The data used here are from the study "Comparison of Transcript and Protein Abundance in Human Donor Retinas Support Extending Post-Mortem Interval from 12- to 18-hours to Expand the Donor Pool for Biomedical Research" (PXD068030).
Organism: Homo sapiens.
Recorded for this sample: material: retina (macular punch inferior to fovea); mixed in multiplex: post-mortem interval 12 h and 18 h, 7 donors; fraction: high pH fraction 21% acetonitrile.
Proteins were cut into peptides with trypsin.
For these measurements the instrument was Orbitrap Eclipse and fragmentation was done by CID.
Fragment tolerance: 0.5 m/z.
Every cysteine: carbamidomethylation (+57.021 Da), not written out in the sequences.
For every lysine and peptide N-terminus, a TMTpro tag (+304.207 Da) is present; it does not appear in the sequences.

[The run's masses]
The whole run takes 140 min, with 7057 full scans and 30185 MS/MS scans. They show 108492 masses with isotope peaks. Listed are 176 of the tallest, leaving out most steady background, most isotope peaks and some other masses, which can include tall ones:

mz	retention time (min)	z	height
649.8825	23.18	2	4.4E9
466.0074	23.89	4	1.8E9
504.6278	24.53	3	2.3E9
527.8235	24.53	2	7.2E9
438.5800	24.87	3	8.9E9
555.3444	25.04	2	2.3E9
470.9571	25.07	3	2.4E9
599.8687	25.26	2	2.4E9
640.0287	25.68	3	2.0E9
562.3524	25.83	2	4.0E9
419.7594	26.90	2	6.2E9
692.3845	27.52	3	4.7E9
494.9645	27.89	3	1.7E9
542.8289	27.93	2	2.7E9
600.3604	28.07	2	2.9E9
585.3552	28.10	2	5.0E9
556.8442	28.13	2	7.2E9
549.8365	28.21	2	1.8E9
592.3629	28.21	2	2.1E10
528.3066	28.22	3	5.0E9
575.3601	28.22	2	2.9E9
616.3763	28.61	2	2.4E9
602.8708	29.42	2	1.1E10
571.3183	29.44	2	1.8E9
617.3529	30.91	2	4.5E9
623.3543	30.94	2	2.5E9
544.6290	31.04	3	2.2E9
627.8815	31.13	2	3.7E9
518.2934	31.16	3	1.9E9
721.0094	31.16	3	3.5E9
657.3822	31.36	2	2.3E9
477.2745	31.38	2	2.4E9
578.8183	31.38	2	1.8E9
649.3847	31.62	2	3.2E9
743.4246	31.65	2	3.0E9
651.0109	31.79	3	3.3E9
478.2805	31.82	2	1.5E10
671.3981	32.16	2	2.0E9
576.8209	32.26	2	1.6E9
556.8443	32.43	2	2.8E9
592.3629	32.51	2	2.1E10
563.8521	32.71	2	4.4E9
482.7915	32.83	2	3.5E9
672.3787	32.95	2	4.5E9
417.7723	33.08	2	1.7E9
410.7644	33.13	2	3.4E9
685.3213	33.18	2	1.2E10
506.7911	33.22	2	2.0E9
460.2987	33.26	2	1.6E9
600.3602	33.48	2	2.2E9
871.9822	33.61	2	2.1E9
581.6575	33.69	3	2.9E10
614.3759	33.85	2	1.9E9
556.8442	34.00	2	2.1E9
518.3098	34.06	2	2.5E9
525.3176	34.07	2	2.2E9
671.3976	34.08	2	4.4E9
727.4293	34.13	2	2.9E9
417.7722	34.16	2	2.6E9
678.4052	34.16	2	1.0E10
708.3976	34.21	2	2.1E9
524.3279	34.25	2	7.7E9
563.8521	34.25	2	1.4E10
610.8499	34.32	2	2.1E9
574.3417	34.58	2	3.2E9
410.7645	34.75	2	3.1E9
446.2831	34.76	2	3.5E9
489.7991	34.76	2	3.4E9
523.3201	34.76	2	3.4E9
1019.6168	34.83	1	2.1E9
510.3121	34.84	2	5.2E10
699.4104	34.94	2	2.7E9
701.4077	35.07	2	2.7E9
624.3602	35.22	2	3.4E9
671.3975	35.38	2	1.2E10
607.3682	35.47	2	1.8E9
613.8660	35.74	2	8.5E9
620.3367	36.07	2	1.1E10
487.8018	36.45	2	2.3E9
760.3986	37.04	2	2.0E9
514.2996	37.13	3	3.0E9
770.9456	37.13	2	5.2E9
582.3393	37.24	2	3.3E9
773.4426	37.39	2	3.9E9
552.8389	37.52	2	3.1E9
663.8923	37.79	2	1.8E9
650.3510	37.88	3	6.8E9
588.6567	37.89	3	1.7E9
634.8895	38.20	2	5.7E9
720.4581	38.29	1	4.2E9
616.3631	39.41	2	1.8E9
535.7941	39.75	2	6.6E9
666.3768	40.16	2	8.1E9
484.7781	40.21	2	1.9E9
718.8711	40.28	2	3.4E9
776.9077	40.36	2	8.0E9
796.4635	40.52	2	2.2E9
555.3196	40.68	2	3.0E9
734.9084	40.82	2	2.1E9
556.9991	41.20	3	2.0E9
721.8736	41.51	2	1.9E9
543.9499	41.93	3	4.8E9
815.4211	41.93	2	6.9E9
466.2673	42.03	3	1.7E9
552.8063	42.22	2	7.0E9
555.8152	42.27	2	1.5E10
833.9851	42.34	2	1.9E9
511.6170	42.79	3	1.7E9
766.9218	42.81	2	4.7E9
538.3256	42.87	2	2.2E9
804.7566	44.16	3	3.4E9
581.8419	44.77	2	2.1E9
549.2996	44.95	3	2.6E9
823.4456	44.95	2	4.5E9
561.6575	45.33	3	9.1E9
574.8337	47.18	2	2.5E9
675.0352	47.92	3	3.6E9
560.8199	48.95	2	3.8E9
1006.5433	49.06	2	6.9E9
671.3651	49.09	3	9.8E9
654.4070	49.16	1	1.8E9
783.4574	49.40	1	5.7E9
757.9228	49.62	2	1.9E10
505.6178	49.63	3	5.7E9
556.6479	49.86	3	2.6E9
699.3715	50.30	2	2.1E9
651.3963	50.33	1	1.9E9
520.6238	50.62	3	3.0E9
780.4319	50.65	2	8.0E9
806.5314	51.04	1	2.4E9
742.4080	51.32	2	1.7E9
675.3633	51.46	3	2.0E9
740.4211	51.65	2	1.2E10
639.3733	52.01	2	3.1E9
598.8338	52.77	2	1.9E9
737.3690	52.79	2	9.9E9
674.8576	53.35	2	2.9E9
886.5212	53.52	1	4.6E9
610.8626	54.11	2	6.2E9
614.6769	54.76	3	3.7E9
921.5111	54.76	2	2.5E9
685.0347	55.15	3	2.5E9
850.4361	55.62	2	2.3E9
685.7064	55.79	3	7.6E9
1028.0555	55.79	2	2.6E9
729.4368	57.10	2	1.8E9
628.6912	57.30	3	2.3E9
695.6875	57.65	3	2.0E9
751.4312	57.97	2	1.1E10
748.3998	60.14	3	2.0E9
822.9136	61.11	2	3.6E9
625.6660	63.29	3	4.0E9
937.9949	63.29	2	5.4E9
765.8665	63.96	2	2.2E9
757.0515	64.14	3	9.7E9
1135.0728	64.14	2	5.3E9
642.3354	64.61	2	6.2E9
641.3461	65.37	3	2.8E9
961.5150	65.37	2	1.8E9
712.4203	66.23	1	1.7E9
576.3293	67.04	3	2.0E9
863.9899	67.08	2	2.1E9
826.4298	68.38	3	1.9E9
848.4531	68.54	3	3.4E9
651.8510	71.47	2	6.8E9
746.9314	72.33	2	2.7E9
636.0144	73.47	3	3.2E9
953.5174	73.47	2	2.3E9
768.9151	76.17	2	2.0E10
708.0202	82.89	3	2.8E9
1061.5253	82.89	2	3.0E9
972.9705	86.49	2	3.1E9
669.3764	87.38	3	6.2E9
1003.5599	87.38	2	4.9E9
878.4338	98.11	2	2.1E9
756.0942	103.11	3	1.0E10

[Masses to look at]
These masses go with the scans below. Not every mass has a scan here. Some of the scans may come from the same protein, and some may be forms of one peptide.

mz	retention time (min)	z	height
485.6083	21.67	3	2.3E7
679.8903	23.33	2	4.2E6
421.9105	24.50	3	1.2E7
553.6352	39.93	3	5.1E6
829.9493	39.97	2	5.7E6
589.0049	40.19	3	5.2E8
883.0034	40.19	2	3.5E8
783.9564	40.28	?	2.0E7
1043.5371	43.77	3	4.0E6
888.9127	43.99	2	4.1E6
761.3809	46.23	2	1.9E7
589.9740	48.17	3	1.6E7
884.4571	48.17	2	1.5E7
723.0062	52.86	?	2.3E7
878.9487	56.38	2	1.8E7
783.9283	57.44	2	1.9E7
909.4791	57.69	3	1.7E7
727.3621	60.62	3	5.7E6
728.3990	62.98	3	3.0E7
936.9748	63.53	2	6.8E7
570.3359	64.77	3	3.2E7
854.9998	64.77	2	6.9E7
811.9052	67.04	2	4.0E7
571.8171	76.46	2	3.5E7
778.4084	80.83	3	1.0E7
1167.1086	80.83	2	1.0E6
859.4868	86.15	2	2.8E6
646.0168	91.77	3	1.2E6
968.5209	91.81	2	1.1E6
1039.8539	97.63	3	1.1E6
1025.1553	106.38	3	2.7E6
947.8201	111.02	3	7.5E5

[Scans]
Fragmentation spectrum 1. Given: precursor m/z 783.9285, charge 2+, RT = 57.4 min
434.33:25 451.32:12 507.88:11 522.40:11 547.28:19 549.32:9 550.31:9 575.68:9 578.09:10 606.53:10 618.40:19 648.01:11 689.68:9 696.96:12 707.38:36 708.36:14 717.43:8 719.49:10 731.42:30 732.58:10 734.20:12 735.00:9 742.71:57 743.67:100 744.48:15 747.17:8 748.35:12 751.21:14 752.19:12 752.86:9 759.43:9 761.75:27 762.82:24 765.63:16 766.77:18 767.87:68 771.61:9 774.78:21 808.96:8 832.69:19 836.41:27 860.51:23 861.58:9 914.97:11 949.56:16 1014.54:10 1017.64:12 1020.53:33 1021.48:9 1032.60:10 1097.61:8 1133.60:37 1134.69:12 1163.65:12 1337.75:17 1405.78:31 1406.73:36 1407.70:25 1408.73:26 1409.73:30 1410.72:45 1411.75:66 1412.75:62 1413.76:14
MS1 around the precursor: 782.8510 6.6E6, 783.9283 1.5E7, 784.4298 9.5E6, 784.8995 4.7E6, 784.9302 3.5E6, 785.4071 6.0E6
Top candidate: EIALETAMTQR
Estimated confidence: firm
Next best: none
Peaks accounted for:
| m/z | ion |
|---|---|
| 707.38 | y6 |
| 836.41 | y7 |
| 949.56 | y8 |
| 1020.53 | y9 |
| 1133.60 | y10 |
| 434.33 | b1 |
| 547.28 | b2 |
| 618.40 | b3 |
| 731.42 | b4 |
| 860.51 | b5 |
| 1032.60 | b7 |
| 1163.65 | b8 |
| 1014.54 | b7-H2O |
| 708.36 | y6 iso1 |
| 732.58 | b4 iso1 |
| 861.58 | b5 iso1 |
| 1021.48 | y9 iso1 |
| 1134.69 | y10 iso1 |

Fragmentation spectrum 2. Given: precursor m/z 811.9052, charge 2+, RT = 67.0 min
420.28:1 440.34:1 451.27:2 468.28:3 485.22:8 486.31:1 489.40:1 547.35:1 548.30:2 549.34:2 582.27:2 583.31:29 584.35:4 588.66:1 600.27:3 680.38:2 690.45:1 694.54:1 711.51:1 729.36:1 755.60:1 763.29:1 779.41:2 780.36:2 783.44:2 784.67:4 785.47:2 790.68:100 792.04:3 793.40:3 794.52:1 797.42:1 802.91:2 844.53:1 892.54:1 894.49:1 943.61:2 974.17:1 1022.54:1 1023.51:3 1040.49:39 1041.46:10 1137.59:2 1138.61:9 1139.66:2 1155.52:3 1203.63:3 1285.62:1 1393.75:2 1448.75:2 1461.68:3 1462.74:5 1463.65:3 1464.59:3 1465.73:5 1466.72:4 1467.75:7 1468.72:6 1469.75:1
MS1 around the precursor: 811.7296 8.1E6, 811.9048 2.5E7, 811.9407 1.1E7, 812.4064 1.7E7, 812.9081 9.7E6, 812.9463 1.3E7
Top candidate: YDPTIEDFYR
Estimated confidence: firm
Next best: none
Peaks accounted for:
| m/z | ion |
|---|---|
| 485.22 | y3 |
| 600.27 | y4 |
| 1040.49 | y8 |
| 1155.52 | y9 |
| 468.28 | b1 |
| 583.31 | b2 |
| 894.49 | b5 |
| 1138.61 | b7 |
| 1285.62 | b8 |
| 1448.75 | b9 |
| 582.27 | y4-H2O |
| 486.31 | y3 iso1 |
| 584.35 | b2 iso1 |
| 1041.46 | y8 iso1 |
| 1139.66 | b7 iso1 |

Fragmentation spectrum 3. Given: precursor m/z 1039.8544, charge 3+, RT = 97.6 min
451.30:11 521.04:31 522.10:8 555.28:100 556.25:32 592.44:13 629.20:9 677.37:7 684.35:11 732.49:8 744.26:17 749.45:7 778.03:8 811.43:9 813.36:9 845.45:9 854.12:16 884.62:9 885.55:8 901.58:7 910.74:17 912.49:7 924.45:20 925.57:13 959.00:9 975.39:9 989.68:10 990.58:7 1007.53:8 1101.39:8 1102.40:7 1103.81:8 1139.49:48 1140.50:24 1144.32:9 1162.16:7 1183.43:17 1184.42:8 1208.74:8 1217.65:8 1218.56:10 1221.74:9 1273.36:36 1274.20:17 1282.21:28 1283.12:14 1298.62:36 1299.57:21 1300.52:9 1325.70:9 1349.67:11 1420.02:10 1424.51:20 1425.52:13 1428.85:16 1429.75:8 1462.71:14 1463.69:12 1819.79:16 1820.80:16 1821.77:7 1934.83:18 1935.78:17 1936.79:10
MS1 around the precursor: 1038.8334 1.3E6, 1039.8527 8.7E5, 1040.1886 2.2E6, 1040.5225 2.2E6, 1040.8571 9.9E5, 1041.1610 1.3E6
Top candidate: LDDYLNTPLLDEIDPDSAEEPPVSR
Estimated confidence: good
Next best: none
Peaks accounted for:
| m/z | ion |
|---|---|
| 555.28 | y5 |
| 684.35 | y6 |
| 813.36 | y7 |
| 1183.43 | y11 |
| 592.44 | y11++ |
| 1298.62 | y12 |
| 811.43 | b4 |
| 924.45 | b5 |
| 1139.49 | b7 |
| 1349.67 | b9 |
| 1462.71 | b10 |
| 854.12 | b12++ |
| 1819.79 | b13 |
| 910.74 | b13++ |
| 1934.83 | b14 |
| 1217.65 | b19++ |
| 1282.21 | b20++ |
| 1428.85 | b23++ |
| 1218.56 | b8-H2O |
| 901.58 | b13-H2O++ |
| 959.00 | b14-H2O++ |
| 1007.53 | b15-H2O++ |
| 1208.74 | b19-H2O++ |
| 1273.36 | b20-H2O++ |
| 556.25 | y5 iso1 |
| 925.57 | b5 iso1 |
| 1140.50 | b7 iso1 |
| 1184.42 | y11 iso1 |
| 1299.57 | y12 iso1 |
| 1463.69 | b10 iso1 |
| 1820.80 | b13 iso1 |
| 1935.78 | b14 iso1 |

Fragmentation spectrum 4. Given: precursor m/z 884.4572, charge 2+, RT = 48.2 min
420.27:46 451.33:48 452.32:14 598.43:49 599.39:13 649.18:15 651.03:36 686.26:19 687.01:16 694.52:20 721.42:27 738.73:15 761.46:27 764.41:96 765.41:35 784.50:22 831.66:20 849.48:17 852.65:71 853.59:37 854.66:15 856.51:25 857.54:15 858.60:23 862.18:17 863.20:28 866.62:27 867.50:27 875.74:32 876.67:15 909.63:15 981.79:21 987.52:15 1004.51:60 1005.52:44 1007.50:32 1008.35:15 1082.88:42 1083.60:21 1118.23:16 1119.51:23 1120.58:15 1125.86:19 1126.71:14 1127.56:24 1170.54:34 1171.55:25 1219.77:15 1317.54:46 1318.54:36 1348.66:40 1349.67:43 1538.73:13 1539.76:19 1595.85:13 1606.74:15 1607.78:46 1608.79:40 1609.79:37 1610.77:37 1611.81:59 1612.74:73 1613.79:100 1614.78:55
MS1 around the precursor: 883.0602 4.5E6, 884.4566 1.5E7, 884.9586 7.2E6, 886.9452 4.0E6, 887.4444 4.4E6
Top candidate: DTQDENYFK
Estimated confidence: firm
Next best: none
Peaks accounted for:
| m/z | ion |
|---|---|
| 451.33 | y1 |
| 598.43 | y2 |
| 761.46 | y3 |
| 1004.51 | y5 |
| 1119.51 | y6 |
| 1348.66 | y8 |
| 420.27 | b1 |
| 764.41 | b4 |
| 1007.50 | b6 |
| 1170.54 | b7 |
| 1317.54 | b8 |
| 987.52 | y5-NH3 |
| 875.74 | precursor-H2O++ |
| 452.32 | y1 iso1 |
| 599.39 | y2 iso1 |
| 765.41 | b4 iso1 |
| 1005.52 | y5 iso1 |
| 1008.35 | b6 iso1 |
| 1120.58 | y6 iso1 |
| 1171.55 | b7 iso1 |
| 1318.54 | b8 iso1 |

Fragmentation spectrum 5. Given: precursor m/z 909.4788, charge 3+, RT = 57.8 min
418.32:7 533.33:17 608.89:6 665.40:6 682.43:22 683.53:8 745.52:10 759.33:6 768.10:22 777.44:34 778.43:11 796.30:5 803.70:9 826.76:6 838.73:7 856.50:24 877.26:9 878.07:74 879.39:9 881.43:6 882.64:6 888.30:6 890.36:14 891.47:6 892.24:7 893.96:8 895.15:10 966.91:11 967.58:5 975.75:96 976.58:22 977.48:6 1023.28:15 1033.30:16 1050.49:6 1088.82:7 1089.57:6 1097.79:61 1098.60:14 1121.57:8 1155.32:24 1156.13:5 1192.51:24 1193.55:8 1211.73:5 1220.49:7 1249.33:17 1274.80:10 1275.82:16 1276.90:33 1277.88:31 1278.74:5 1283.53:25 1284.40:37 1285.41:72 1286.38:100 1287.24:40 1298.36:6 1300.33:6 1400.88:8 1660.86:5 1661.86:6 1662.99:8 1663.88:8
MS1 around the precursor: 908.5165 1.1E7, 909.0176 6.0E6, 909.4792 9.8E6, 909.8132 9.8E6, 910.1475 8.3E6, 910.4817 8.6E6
Top candidate: LDEDLCAAPANGGNVSRPPVTLR
Estimated confidence: firm
Next best: none
Peaks accounted for:
| m/z | ion |
|---|---|
| 682.43 | y6 |
| 768.10 | y15++ |
| 803.70 | y16++ |
| 975.75 | y19++ |
| 1033.30 | y20++ |
| 1097.79 | y21++ |
| 1155.32 | y22++ |
| 418.32 | b1 |
| 533.33 | b2 |
| 777.44 | b4 |
| 890.36 | b5 |
| 1050.49 | b6 |
| 1121.57 | b7 |
| 1192.51 | b8 |
| 1023.28 | b17++ |
| 1276.90 | b22++ |
| 665.40 | y6-NH3 |
| 683.53 | y6 iso1 |
| 778.43 | b4 iso1 |
| 891.47 | b5 iso1 |
| 1193.55 | b8 iso1 |

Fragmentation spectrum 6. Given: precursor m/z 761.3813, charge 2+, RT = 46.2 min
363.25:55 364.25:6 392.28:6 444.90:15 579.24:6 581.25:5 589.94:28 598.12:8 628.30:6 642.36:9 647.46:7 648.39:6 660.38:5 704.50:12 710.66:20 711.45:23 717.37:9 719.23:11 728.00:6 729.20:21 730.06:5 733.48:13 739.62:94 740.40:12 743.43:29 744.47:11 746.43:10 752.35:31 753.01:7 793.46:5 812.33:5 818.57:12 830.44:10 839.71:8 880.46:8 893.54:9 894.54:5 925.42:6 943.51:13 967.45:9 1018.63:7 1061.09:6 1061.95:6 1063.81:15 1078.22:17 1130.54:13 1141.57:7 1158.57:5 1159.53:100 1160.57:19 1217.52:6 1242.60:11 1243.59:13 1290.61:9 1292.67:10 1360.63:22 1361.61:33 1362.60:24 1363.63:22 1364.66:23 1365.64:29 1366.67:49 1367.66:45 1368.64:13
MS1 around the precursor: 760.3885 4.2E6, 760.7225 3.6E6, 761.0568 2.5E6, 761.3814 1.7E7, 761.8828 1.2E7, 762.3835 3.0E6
Top candidate: SYSSTLTDMGR
Estimated confidence: firm
Next best: none
Peaks accounted for:
| m/z | ion |
|---|---|
| 363.25 | y3 |
| 579.24 | y5 |
| 793.46 | y7 |
| 880.46 | y8 |
| 967.45 | y9 |
| 1130.54 | y10 |
| 392.28 | b1 |
| 642.36 | b3 |
| 729.20 | b4 |
| 830.44 | b5 |
| 943.51 | b6 |
| 1159.53 | b8 |
| 1290.61 | b9 |
| 711.45 | b4-H2O |
| 812.33 | b5-H2O |
| 925.42 | b6-H2O |
| 1141.57 | b8-H2O |
| 752.35 | precursor-H2O++ |
| 730.06 | b4 iso1 |
| 1160.57 | b8 iso1 |

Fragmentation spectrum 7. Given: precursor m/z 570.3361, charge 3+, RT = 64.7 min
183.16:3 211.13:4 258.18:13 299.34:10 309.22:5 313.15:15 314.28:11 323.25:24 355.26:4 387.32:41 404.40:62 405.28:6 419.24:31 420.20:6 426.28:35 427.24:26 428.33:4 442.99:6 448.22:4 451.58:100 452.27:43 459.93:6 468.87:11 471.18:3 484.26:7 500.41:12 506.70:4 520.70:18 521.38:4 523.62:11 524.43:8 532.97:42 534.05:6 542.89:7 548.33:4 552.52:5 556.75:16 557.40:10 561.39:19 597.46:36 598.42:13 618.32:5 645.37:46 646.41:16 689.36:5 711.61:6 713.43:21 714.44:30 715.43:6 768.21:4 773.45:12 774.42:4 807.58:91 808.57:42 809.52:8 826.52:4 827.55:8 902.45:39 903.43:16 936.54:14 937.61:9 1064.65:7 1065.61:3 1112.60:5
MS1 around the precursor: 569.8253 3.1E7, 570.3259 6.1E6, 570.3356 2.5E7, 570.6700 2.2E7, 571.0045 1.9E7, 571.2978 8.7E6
Top candidate: NPEQEPIPIVLR
Estimated confidence: firm
Next best: none
Peaks accounted for:
| m/z | ion |
|---|---|
| 387.32 | y3 |
| 500.41 | y4 |
| 597.46 | y5 |
| 299.34 | y5++ |
| 807.58 | y7 |
| 404.40 | y7++ |
| 936.54 | y8 |
| 468.87 | y8++ |
| 1064.65 | y9 |
| 532.97 | y9++ |
| 419.24 | b1 |
| 645.37 | b3 |
| 323.25 | b3++ |
| 773.45 | b4 |
| 902.45 | b5 |
| 1112.60 | b7 |
| 556.75 | b7++ |
| 711.61 | b10++ |
| 768.21 | b11++ |
| 459.93 | y8-H2O++ |
| 420.20 | b1 iso1 |
| 598.42 | y5 iso1 |
| 646.41 | b3 iso1 |
| 774.42 | b4 iso1 |
| 808.57 | y7 iso1 |
| 903.43 | b5 iso1 |
| 937.61 | y8 iso1 |
| 1065.61 | y9 iso1 |

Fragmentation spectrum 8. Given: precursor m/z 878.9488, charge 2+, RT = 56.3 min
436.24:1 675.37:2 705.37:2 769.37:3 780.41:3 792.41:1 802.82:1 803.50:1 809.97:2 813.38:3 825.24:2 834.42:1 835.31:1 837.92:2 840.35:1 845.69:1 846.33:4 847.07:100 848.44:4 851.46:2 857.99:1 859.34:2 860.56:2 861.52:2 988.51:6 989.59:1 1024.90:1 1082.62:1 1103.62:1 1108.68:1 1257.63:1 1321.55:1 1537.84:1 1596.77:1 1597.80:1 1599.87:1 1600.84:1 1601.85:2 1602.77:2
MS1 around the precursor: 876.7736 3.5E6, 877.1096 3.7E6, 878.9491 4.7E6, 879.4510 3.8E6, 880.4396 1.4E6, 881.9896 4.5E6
Top candidate: MM[+15.9949]ADEALGSGLVSR
Estimated confidence: fair
Next best: M[+15.9949]MADEALGSGLVSR, speculative
Peaks accounted for under the best match:
| m/z | ion |
|---|---|
| 675.37 | y7 |
| 859.34 | y9 |
| 988.51 | y10 |
| 769.37 | b4 |
| 989.59 | y10 iso1 |

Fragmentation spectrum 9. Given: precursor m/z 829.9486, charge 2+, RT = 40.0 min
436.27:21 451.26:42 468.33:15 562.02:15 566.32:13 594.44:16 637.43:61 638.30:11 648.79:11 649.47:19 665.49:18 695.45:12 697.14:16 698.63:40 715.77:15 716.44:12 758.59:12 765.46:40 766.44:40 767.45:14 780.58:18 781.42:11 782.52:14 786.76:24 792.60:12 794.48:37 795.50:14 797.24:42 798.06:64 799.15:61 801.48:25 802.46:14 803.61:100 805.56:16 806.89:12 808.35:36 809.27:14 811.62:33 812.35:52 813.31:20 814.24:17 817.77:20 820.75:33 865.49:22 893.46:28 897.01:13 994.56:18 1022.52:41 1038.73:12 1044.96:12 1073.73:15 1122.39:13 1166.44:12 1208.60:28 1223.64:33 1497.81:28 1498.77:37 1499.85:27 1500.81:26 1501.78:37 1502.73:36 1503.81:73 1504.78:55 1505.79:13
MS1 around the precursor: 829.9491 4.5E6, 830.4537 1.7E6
Top candidate: MTQEVEGEK
Estimated confidence: firm
Next best: none
Peaks accounted for:
| m/z | ion |
|---|---|
| 451.26 | y1 |
| 637.43 | y3 |
| 766.44 | y4 |
| 865.49 | y5 |
| 994.56 | y6 |
| 562.02 | y7++ |
| 1223.64 | y8 |
| 436.27 | b1 |
| 665.49 | b3 |
| 794.48 | b4 |
| 893.46 | b5 |
| 1022.52 | b6 |
| 1208.60 | b8 |
| 820.75 | precursor-H2O++ |
| 638.30 | y3 iso1 |
| 767.45 | y4 iso1 |
| 795.50 | b4 iso1 |

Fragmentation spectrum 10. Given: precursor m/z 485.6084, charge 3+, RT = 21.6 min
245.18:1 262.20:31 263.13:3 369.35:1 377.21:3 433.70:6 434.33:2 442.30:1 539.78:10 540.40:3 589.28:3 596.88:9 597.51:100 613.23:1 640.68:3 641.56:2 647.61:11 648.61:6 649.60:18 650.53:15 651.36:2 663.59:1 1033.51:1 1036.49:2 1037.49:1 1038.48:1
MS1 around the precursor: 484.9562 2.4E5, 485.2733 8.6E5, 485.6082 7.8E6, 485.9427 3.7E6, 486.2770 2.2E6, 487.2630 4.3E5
Top candidate: KEPDDSR
Estimated confidence: firm
Next best: none
Peaks accounted for:
| m/z | ion |
|---|---|
| 262.20 | y2 |
| 377.21 | y3 |
| 589.28 | y5 |
| 433.70 | b2++ |
| 539.78 | b4++ |
| 597.51 | b5++ |
| 640.68 | b6++ |

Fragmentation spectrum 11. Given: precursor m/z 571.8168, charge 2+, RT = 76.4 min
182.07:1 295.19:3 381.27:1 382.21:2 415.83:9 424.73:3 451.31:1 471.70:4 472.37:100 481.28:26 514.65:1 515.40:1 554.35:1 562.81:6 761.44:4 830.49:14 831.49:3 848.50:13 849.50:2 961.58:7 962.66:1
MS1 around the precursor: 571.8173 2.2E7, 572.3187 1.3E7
Top candidate: VDELSLY
Estimated confidence: firm
Next best: none
Peaks accounted for:
| m/z | ion |
|---|---|
| 182.07 | y1 |
| 295.19 | y2 |
| 382.21 | y3 |
| 761.44 | b4 |
| 848.50 | b5 |
| 961.58 | b6 |
| 830.49 | b5-H2O |
| 562.81 | precursor-H2O++ |
| 849.50 | b5 iso1 |
| 962.66 | b6 iso1 |

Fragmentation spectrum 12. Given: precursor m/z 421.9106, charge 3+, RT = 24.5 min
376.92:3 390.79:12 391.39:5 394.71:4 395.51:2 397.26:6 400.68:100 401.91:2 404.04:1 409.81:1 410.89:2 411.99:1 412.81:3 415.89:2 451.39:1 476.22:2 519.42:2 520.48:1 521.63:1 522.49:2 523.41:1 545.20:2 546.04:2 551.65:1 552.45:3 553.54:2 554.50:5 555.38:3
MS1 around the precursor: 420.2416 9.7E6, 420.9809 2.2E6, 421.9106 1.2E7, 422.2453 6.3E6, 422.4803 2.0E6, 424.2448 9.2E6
Top candidate: no reliable match

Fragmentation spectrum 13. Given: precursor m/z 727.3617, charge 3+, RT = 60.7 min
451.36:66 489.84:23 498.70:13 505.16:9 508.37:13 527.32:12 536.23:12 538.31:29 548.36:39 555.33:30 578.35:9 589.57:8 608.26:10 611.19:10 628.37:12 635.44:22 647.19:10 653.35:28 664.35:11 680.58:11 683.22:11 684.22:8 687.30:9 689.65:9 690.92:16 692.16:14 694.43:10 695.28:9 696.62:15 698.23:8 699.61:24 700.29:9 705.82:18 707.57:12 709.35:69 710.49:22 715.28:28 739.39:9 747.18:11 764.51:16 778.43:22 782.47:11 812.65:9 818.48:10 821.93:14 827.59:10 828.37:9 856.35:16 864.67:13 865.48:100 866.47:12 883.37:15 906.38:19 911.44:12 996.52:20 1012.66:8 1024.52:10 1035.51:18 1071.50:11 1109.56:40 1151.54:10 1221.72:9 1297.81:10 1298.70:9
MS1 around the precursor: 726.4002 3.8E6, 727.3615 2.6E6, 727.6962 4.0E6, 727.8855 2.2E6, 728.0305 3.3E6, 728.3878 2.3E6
Top candidate: SESMGSLLCEEDSK
Estimated confidence: firm
Next best: none
Peaks accounted for:
| m/z | ion |
|---|---|
| 451.36 | y1 |
| 538.31 | y2 |
| 653.35 | y3 |
| 782.47 | y4 |
| 911.44 | y5 |
| 1071.50 | y6 |
| 536.23 | y6++ |
| 608.26 | b3 |
| 739.39 | b4 |
| 883.37 | b6 |
| 996.52 | b7 |
| 498.70 | b7++ |
| 1109.56 | b8 |
| 555.33 | b8++ |
| 764.51 | b11++ |
| 865.48 | b13++ |
| 489.84 | b7-H2O++ |
| 690.92 | b10-H2O++ |
| 635.44 | b9++ or y3-H2O |

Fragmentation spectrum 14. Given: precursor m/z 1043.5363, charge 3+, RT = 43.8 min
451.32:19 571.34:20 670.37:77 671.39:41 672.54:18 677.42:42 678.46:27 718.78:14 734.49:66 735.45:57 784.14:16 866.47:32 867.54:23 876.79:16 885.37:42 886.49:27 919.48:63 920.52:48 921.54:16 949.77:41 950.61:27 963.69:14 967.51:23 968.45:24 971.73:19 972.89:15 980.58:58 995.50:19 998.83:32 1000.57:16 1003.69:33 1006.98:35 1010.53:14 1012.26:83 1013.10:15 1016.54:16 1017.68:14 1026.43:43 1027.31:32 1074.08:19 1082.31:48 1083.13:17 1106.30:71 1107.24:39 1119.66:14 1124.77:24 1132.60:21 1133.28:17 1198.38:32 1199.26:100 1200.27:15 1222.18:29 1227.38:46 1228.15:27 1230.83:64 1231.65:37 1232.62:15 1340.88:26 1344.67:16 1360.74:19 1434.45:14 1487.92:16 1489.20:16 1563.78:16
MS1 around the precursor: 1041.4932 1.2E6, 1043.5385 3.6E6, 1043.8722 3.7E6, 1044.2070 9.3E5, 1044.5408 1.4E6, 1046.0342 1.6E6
Top candidate: EHVPVTPQCTLSDQNAQGQGPEK
Estimated confidence: firm
Next best: none
Peaks accounted for:
| m/z | ion |
|---|---|
| 451.32 | y1 |
| 677.42 | y3 |
| 734.49 | y4 |
| 919.48 | y6 |
| 1232.62 | y9 |
| 1360.74 | y10 |
| 571.34 | b2 |
| 670.37 | b3 |
| 866.47 | b5 |
| 967.51 | b6 |
| 784.14 | b11++ |
| 885.37 | b13++ |
| 1198.38 | b19++ |
| 671.39 | b3 iso1 |

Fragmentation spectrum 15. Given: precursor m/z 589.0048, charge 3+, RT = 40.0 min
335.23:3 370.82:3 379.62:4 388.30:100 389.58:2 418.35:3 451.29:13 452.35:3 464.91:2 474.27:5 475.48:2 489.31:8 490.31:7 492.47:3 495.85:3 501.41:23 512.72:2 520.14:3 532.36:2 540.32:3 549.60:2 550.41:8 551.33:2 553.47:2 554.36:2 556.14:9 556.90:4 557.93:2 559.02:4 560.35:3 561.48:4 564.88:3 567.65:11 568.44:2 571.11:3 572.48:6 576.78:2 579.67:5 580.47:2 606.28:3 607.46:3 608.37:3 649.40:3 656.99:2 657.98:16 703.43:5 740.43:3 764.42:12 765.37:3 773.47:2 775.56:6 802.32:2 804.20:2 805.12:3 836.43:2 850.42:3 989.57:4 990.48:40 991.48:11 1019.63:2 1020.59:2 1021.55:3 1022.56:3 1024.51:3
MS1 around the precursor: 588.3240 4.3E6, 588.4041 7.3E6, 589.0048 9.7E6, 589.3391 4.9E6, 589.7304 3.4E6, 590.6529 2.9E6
Top candidate: SSAVDPEPQVK
Estimated confidence: firm
Next best: none
Peaks accounted for:
| m/z | ion |
|---|---|
| 451.29 | y1 |
| 775.56 | y4 |
| 388.30 | y4++ |
| 501.41 | y6++ |
| 559.02 | y7++ |
| 649.40 | b4 |
| 764.42 | b5 |
| 990.48 | b7 |
| 657.98 | b10++ |
| 452.35 | y1 iso1 |
| 765.37 | b5 iso1 |
| 991.48 | b7 iso1 |

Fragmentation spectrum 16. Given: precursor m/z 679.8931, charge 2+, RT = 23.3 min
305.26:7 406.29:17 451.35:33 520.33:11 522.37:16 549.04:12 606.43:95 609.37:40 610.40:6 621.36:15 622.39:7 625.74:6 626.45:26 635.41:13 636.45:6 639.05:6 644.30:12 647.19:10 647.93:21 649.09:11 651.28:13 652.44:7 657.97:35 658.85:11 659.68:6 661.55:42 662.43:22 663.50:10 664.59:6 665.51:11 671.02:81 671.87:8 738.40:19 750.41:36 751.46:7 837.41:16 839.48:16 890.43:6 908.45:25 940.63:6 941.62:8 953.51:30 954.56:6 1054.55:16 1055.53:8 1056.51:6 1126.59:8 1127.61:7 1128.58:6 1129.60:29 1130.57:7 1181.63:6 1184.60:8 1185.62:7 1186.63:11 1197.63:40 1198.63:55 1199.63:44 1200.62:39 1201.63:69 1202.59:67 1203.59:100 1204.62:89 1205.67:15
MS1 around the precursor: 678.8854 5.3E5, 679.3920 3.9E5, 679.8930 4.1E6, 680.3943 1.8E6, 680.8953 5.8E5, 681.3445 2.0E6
Top candidate: TNTESAK
Estimated confidence: firm
Next best: none
Peaks accounted for:
| m/z | ion |
|---|---|
| 451.35 | y1 |
| 522.37 | y2 |
| 609.37 | y3 |
| 738.40 | y4 |
| 839.48 | y5 |
| 953.51 | y6 |
| 406.29 | b1 |
| 520.33 | b2 |
| 621.36 | b3 |
| 750.41 | b4 |
| 837.41 | b5 |
| 908.45 | b6 |
| 890.43 | b6-H2O |
| 671.02 | precursor-H2O++ |
| 610.40 | y3 iso1 |
| 622.39 | b3 iso1 |
| 751.46 | b4 iso1 |
| 954.56 | y6 iso1 |

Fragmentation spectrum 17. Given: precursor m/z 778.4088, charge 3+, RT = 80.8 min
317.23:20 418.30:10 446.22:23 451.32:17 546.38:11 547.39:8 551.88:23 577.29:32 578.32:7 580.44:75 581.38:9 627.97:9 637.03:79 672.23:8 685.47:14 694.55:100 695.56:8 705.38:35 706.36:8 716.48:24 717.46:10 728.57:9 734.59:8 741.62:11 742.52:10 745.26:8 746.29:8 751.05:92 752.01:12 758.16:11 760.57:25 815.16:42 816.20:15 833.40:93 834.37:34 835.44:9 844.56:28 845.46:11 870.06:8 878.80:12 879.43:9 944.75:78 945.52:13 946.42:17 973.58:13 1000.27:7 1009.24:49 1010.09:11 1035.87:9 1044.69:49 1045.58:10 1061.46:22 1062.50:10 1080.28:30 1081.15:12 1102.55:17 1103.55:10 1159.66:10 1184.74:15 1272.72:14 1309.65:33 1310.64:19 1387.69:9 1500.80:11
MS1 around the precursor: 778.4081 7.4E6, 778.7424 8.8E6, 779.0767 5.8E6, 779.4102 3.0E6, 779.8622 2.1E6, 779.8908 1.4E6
Top candidate: LQGLQEEGLDLGAQMEAAR
Estimated confidence: firm
Next best: none
Peaks accounted for:
| m/z | ion |
|---|---|
| 317.23 | y3 |
| 446.22 | y4 |
| 577.29 | y5 |
| 705.38 | y6 |
| 833.40 | y8 |
| 946.42 | y9 |
| 1061.46 | y10 |
| 745.26 | y14++ |
| 418.30 | b1 |
| 546.38 | b2 |
| 716.48 | b4 |
| 844.56 | b5 |
| 973.58 | b6 |
| 1102.55 | b7 |
| 1159.66 | b8 |
| 580.44 | b8++ |
| 1272.72 | b9 |
| 637.03 | b9++ |
| 1387.69 | b10 |
| 694.55 | b10++ |
| 1500.80 | b11 |
| 751.05 | b11++ |
| 815.16 | b13++ |
| 879.43 | b14++ |
| 944.75 | b15++ |
| 1009.24 | b16++ |
| 1044.69 | b17++ |
| 1080.28 | b18++ |
| 627.97 | b9-H2O++ |
| 685.47 | b10-H2O++ |
| 870.06 | b14-H2O++ |
| 1000.27 | b16-H2O++ |
| 578.32 | y5 iso1 |
| 706.36 | y6 iso1 |
| 717.46 | b4 iso1 |
| 834.37 | y8 iso1 |
| 845.46 | b5 iso1 |
| 1062.50 | y10 iso1 |
| 1103.55 | b7 iso1 |

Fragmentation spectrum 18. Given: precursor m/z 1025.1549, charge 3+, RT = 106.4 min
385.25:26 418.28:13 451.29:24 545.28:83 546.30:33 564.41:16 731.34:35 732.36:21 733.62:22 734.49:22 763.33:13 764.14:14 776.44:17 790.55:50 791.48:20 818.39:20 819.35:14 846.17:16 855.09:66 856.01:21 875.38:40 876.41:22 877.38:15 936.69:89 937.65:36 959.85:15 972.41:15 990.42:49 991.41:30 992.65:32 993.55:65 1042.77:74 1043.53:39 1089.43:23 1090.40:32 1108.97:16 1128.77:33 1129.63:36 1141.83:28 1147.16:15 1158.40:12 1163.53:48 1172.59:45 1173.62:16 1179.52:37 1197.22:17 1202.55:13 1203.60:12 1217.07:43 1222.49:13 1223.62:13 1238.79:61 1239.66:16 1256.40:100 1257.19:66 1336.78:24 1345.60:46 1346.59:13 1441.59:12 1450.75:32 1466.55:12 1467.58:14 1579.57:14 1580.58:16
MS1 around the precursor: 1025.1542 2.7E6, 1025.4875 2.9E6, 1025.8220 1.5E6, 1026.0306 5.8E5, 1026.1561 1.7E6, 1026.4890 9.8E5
Top candidate: ILSECEDADEIEYLVDGSWCPIR
Estimated confidence: firm
Next best: none
Peaks accounted for:
| m/z | ion |
|---|---|
| 385.25 | y3 |
| 545.28 | y4 |
| 731.34 | y5 |
| 818.39 | y6 |
| 875.38 | y7 |
| 990.42 | y8 |
| 1089.43 | y9 |
| 1202.55 | y10 |
| 418.28 | b1 |
| 1222.49 | b8 |
| 1466.55 | b10 |
| 1579.57 | b11 |
| 790.55 | b11++ |
| 855.09 | b12++ |
| 936.69 | b13++ |
| 1042.77 | b15++ |
| 1128.77 | b17++ |
| 1345.60 | b20++ |
| 972.41 | y8-H2O |
| 546.30 | y4 iso1 |
| 732.36 | y5 iso1 |
| 876.41 | y7 iso1 |
| 991.41 | y8 iso1 |
| 1203.60 | y10 iso1 |
| 1580.58 | b11 iso1 |

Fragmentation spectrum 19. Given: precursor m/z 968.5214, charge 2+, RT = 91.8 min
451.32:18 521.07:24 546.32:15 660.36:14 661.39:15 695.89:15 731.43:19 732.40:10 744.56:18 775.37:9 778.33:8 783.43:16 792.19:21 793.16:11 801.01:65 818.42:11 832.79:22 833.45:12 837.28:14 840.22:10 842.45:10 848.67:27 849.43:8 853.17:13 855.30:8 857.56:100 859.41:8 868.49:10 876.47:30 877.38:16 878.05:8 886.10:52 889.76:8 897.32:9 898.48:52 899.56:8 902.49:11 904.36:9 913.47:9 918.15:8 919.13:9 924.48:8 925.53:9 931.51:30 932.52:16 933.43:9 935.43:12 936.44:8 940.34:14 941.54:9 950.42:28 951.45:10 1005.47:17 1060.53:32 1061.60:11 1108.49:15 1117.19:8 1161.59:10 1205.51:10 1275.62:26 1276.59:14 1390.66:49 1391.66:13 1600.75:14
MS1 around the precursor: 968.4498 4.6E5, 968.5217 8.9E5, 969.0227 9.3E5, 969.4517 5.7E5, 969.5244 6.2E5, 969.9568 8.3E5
Top candidate: QQVASLETNDPILGF
Estimated confidence: firm
Next best: none
Peaks accounted for:
| m/z | ion |
|---|---|
| 546.32 | y5 |
| 661.39 | y6 |
| 775.37 | y7 |
| 876.47 | y8 |
| 1005.47 | y9 |
| 1205.51 | y11 |
| 1276.59 | y12 |
| 660.36 | b3 |
| 731.43 | b4 |
| 818.42 | b5 |
| 931.51 | b6 |
| 1060.53 | b7 |
| 1161.59 | b8 |
| 1275.62 | b9 |
| 1390.66 | b10 |
| 1600.75 | b12 |
| 859.41 | y8-NH3 |
| 913.47 | b6-H2O |
| 732.40 | b4 iso1 |
| 877.38 | y8 iso1 |
| 932.52 | b6 iso1 |
| 1061.60 | b7 iso1 |
| 1391.66 | b10 iso1 |

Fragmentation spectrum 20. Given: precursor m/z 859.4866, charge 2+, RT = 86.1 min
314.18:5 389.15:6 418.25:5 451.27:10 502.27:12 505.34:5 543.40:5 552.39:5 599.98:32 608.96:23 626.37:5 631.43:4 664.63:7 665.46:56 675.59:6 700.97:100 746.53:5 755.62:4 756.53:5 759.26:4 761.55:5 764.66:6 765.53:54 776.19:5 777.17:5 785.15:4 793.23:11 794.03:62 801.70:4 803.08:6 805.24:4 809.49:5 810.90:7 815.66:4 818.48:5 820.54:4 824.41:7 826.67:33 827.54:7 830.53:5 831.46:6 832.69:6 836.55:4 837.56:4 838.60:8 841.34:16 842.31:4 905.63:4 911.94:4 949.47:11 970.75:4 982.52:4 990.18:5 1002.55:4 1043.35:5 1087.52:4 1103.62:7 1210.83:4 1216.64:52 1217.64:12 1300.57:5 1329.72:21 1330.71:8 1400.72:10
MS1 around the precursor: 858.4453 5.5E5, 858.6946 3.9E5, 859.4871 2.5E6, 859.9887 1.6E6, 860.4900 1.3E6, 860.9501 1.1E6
Top candidate: IGGVQQDTILAEGL
Estimated confidence: good
Next best: none
Peaks accounted for:
| m/z | ion |
|---|---|
| 389.15 | y4 |
| 502.27 | y5 |
| 831.46 | y8 |
| 1087.52 | y10 |
| 1300.57 | y13 |
| 418.25 | b1 |
| 631.43 | b4 |
| 1002.55 | b7 |
| 1103.62 | b8 |
| 1216.64 | b9 |
| 1329.72 | b10 |
| 1400.72 | b11 |
| 1217.64 | b9 iso1 |
| 1330.71 | b10 iso1 |

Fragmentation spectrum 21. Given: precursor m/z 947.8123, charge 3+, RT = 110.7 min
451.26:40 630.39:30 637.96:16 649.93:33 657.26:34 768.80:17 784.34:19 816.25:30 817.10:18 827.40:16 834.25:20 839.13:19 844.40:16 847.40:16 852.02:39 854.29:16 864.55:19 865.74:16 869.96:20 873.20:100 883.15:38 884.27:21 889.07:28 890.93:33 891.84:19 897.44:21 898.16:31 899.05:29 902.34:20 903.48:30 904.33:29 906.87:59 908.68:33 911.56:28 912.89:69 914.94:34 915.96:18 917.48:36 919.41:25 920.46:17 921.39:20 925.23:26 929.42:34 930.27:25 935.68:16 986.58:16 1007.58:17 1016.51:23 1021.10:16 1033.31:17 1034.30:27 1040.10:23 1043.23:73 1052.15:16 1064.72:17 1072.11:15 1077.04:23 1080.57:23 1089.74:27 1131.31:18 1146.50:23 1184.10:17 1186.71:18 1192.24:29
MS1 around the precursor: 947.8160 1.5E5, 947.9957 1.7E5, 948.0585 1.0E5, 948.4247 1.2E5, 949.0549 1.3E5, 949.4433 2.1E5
Top candidate: EIEVDSSPSVLEILDTAGTEQFAS
Estimated confidence: tentative
Next best: none
Peaks accounted for:
| m/z | ion |
|---|---|
| 911.56 | y9 |
| 1064.72 | b7 |
| 852.02 | b13++ |
| 908.68 | b14++ |
| 1016.51 | b16++ |
| 1052.15 | b17++ |
| 1080.57 | b18++ |
| 1131.31 | b19++ |
| 1043.23 | b17-H2O++ |

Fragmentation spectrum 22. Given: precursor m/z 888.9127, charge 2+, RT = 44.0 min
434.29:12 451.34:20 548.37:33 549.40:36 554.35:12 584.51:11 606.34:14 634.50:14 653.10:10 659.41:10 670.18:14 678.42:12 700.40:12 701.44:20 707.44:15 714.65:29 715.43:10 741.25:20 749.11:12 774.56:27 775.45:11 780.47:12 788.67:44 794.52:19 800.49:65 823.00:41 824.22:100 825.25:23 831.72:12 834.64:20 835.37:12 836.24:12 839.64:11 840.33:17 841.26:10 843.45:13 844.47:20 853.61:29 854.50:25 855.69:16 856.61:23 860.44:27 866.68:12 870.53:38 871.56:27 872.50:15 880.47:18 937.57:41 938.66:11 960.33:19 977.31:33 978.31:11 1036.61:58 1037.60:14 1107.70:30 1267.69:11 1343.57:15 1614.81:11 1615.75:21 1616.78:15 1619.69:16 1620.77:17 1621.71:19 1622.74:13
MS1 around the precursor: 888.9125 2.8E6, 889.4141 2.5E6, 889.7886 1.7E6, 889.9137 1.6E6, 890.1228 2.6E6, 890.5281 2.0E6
Top candidate: EGPLVHVACCCGN
Estimated confidence: firm
Next best: none
Peaks accounted for:
| m/z | ion |
|---|---|
| 670.18 | y5 |
| 741.25 | y6 |
| 840.33 | y7 |
| 977.31 | y8 |
| 1343.57 | y12 |
| 434.29 | b1 |
| 701.44 | b4 |
| 800.49 | b5 |
| 937.57 | b6 |
| 1036.61 | b7 |
| 1107.70 | b8 |
| 554.35 | b8++ |
| 1267.69 | b9 |
| 634.50 | b9++ |
| 794.52 | b11++ |
| 823.00 | b12++ |
| 960.33 | y8-NH3 |
| 841.26 | y7 iso1 |
| 938.66 | b6 iso1 |
| 978.31 | y8 iso1 |
| 1037.60 | b7 iso1 |

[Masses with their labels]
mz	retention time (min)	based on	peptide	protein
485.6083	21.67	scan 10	KEPDDSR	HP1BP3
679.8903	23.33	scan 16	TNTESAK	RBSN
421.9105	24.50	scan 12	unlabelled	-
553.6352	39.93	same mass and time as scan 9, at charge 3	MTQEVEGEK	PTPN13
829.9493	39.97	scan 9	MTQEVEGEK	PTPN13
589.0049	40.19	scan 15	SSAVDPEPQVK	HP1BP3
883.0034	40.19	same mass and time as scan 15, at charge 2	SSAVDPEPQVK	HP1BP3
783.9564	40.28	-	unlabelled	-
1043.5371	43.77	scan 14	EHVPVTPQCTLSDQNAQGQGPEK	PTPN13
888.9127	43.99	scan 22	EGPLVHVACCCGN	CLCN3 (or a close relative)
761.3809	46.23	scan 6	SYSSTLTDMGR	SORBS2
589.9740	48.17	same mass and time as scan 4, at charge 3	DTQDENYFK	PTPN13
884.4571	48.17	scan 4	DTQDENYFK	PTPN13
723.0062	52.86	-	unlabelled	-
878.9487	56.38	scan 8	MM[+15.9949]ADEALGSGLVSR (site uncertain)	ECH1
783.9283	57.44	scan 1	EIALETAMTQR	PTPN13
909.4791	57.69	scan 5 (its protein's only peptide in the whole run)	LDEDLCAAPANGGNVSRPPVTLR	PCBP4 (rests on one peptide)
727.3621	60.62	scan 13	SESMGSLLCEEDSK	SORBS2
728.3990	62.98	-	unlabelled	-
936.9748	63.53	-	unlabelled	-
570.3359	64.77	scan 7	NPEQEPIPIVLR	ARHGAP1
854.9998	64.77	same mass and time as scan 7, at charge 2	NPEQEPIPIVLR	ARHGAP1
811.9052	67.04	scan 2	YDPTIEDFYR	RAP2A (or a close relative)
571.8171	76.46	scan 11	VDELSLY	APOO
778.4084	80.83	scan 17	LQGLQEEGLDLGAQMEAAR	SYNE3
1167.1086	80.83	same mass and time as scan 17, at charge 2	LQGLQEEGLDLGAQMEAAR	SYNE3
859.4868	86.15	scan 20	IGGVQQDTILAEGL	PHB2
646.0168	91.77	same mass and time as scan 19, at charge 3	QQVASLETNDPILGF	NUDCD1
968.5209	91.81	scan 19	QQVASLETNDPILGF	NUDCD1
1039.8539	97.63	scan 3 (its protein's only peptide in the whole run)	LDDYLNTPLLDEIDPDSAEEPPVSR	CLIC2 (rests on one peptide)
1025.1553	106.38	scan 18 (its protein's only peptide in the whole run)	ILSECEDADEIEYLVDGSWCPIR	PIAS4 (rests on one peptide)
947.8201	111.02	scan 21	EIEVDSSPSVLEILDTAGTEQFAS (uncertain)	RAP2A (or a close relative), if the peptide is right

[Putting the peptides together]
- Scans 1, 4, 9 and 14: 4 peptides of Tyrosine-protein phosphatase non-receptor type 13 (PTPN13, Q12923). These scans cover residues 248-256, 523-533, 1459-1481 and 2308-2316 of its 2485 residues.
- Scans 6 and 13: 2 peptides of Sorbin and SH3 domain-containing protein 2 (SORBS2, O94875). These scans cover residues 402-415 and 841-851 of its 1100 residues.
- Scans 10 and 15: 2 peptides of Heterochromatin protein 1-binding protein 3 (HP1BP3, Q5SSJ5). These scans cover residues 248-258 and 426-432 of its 553 residues.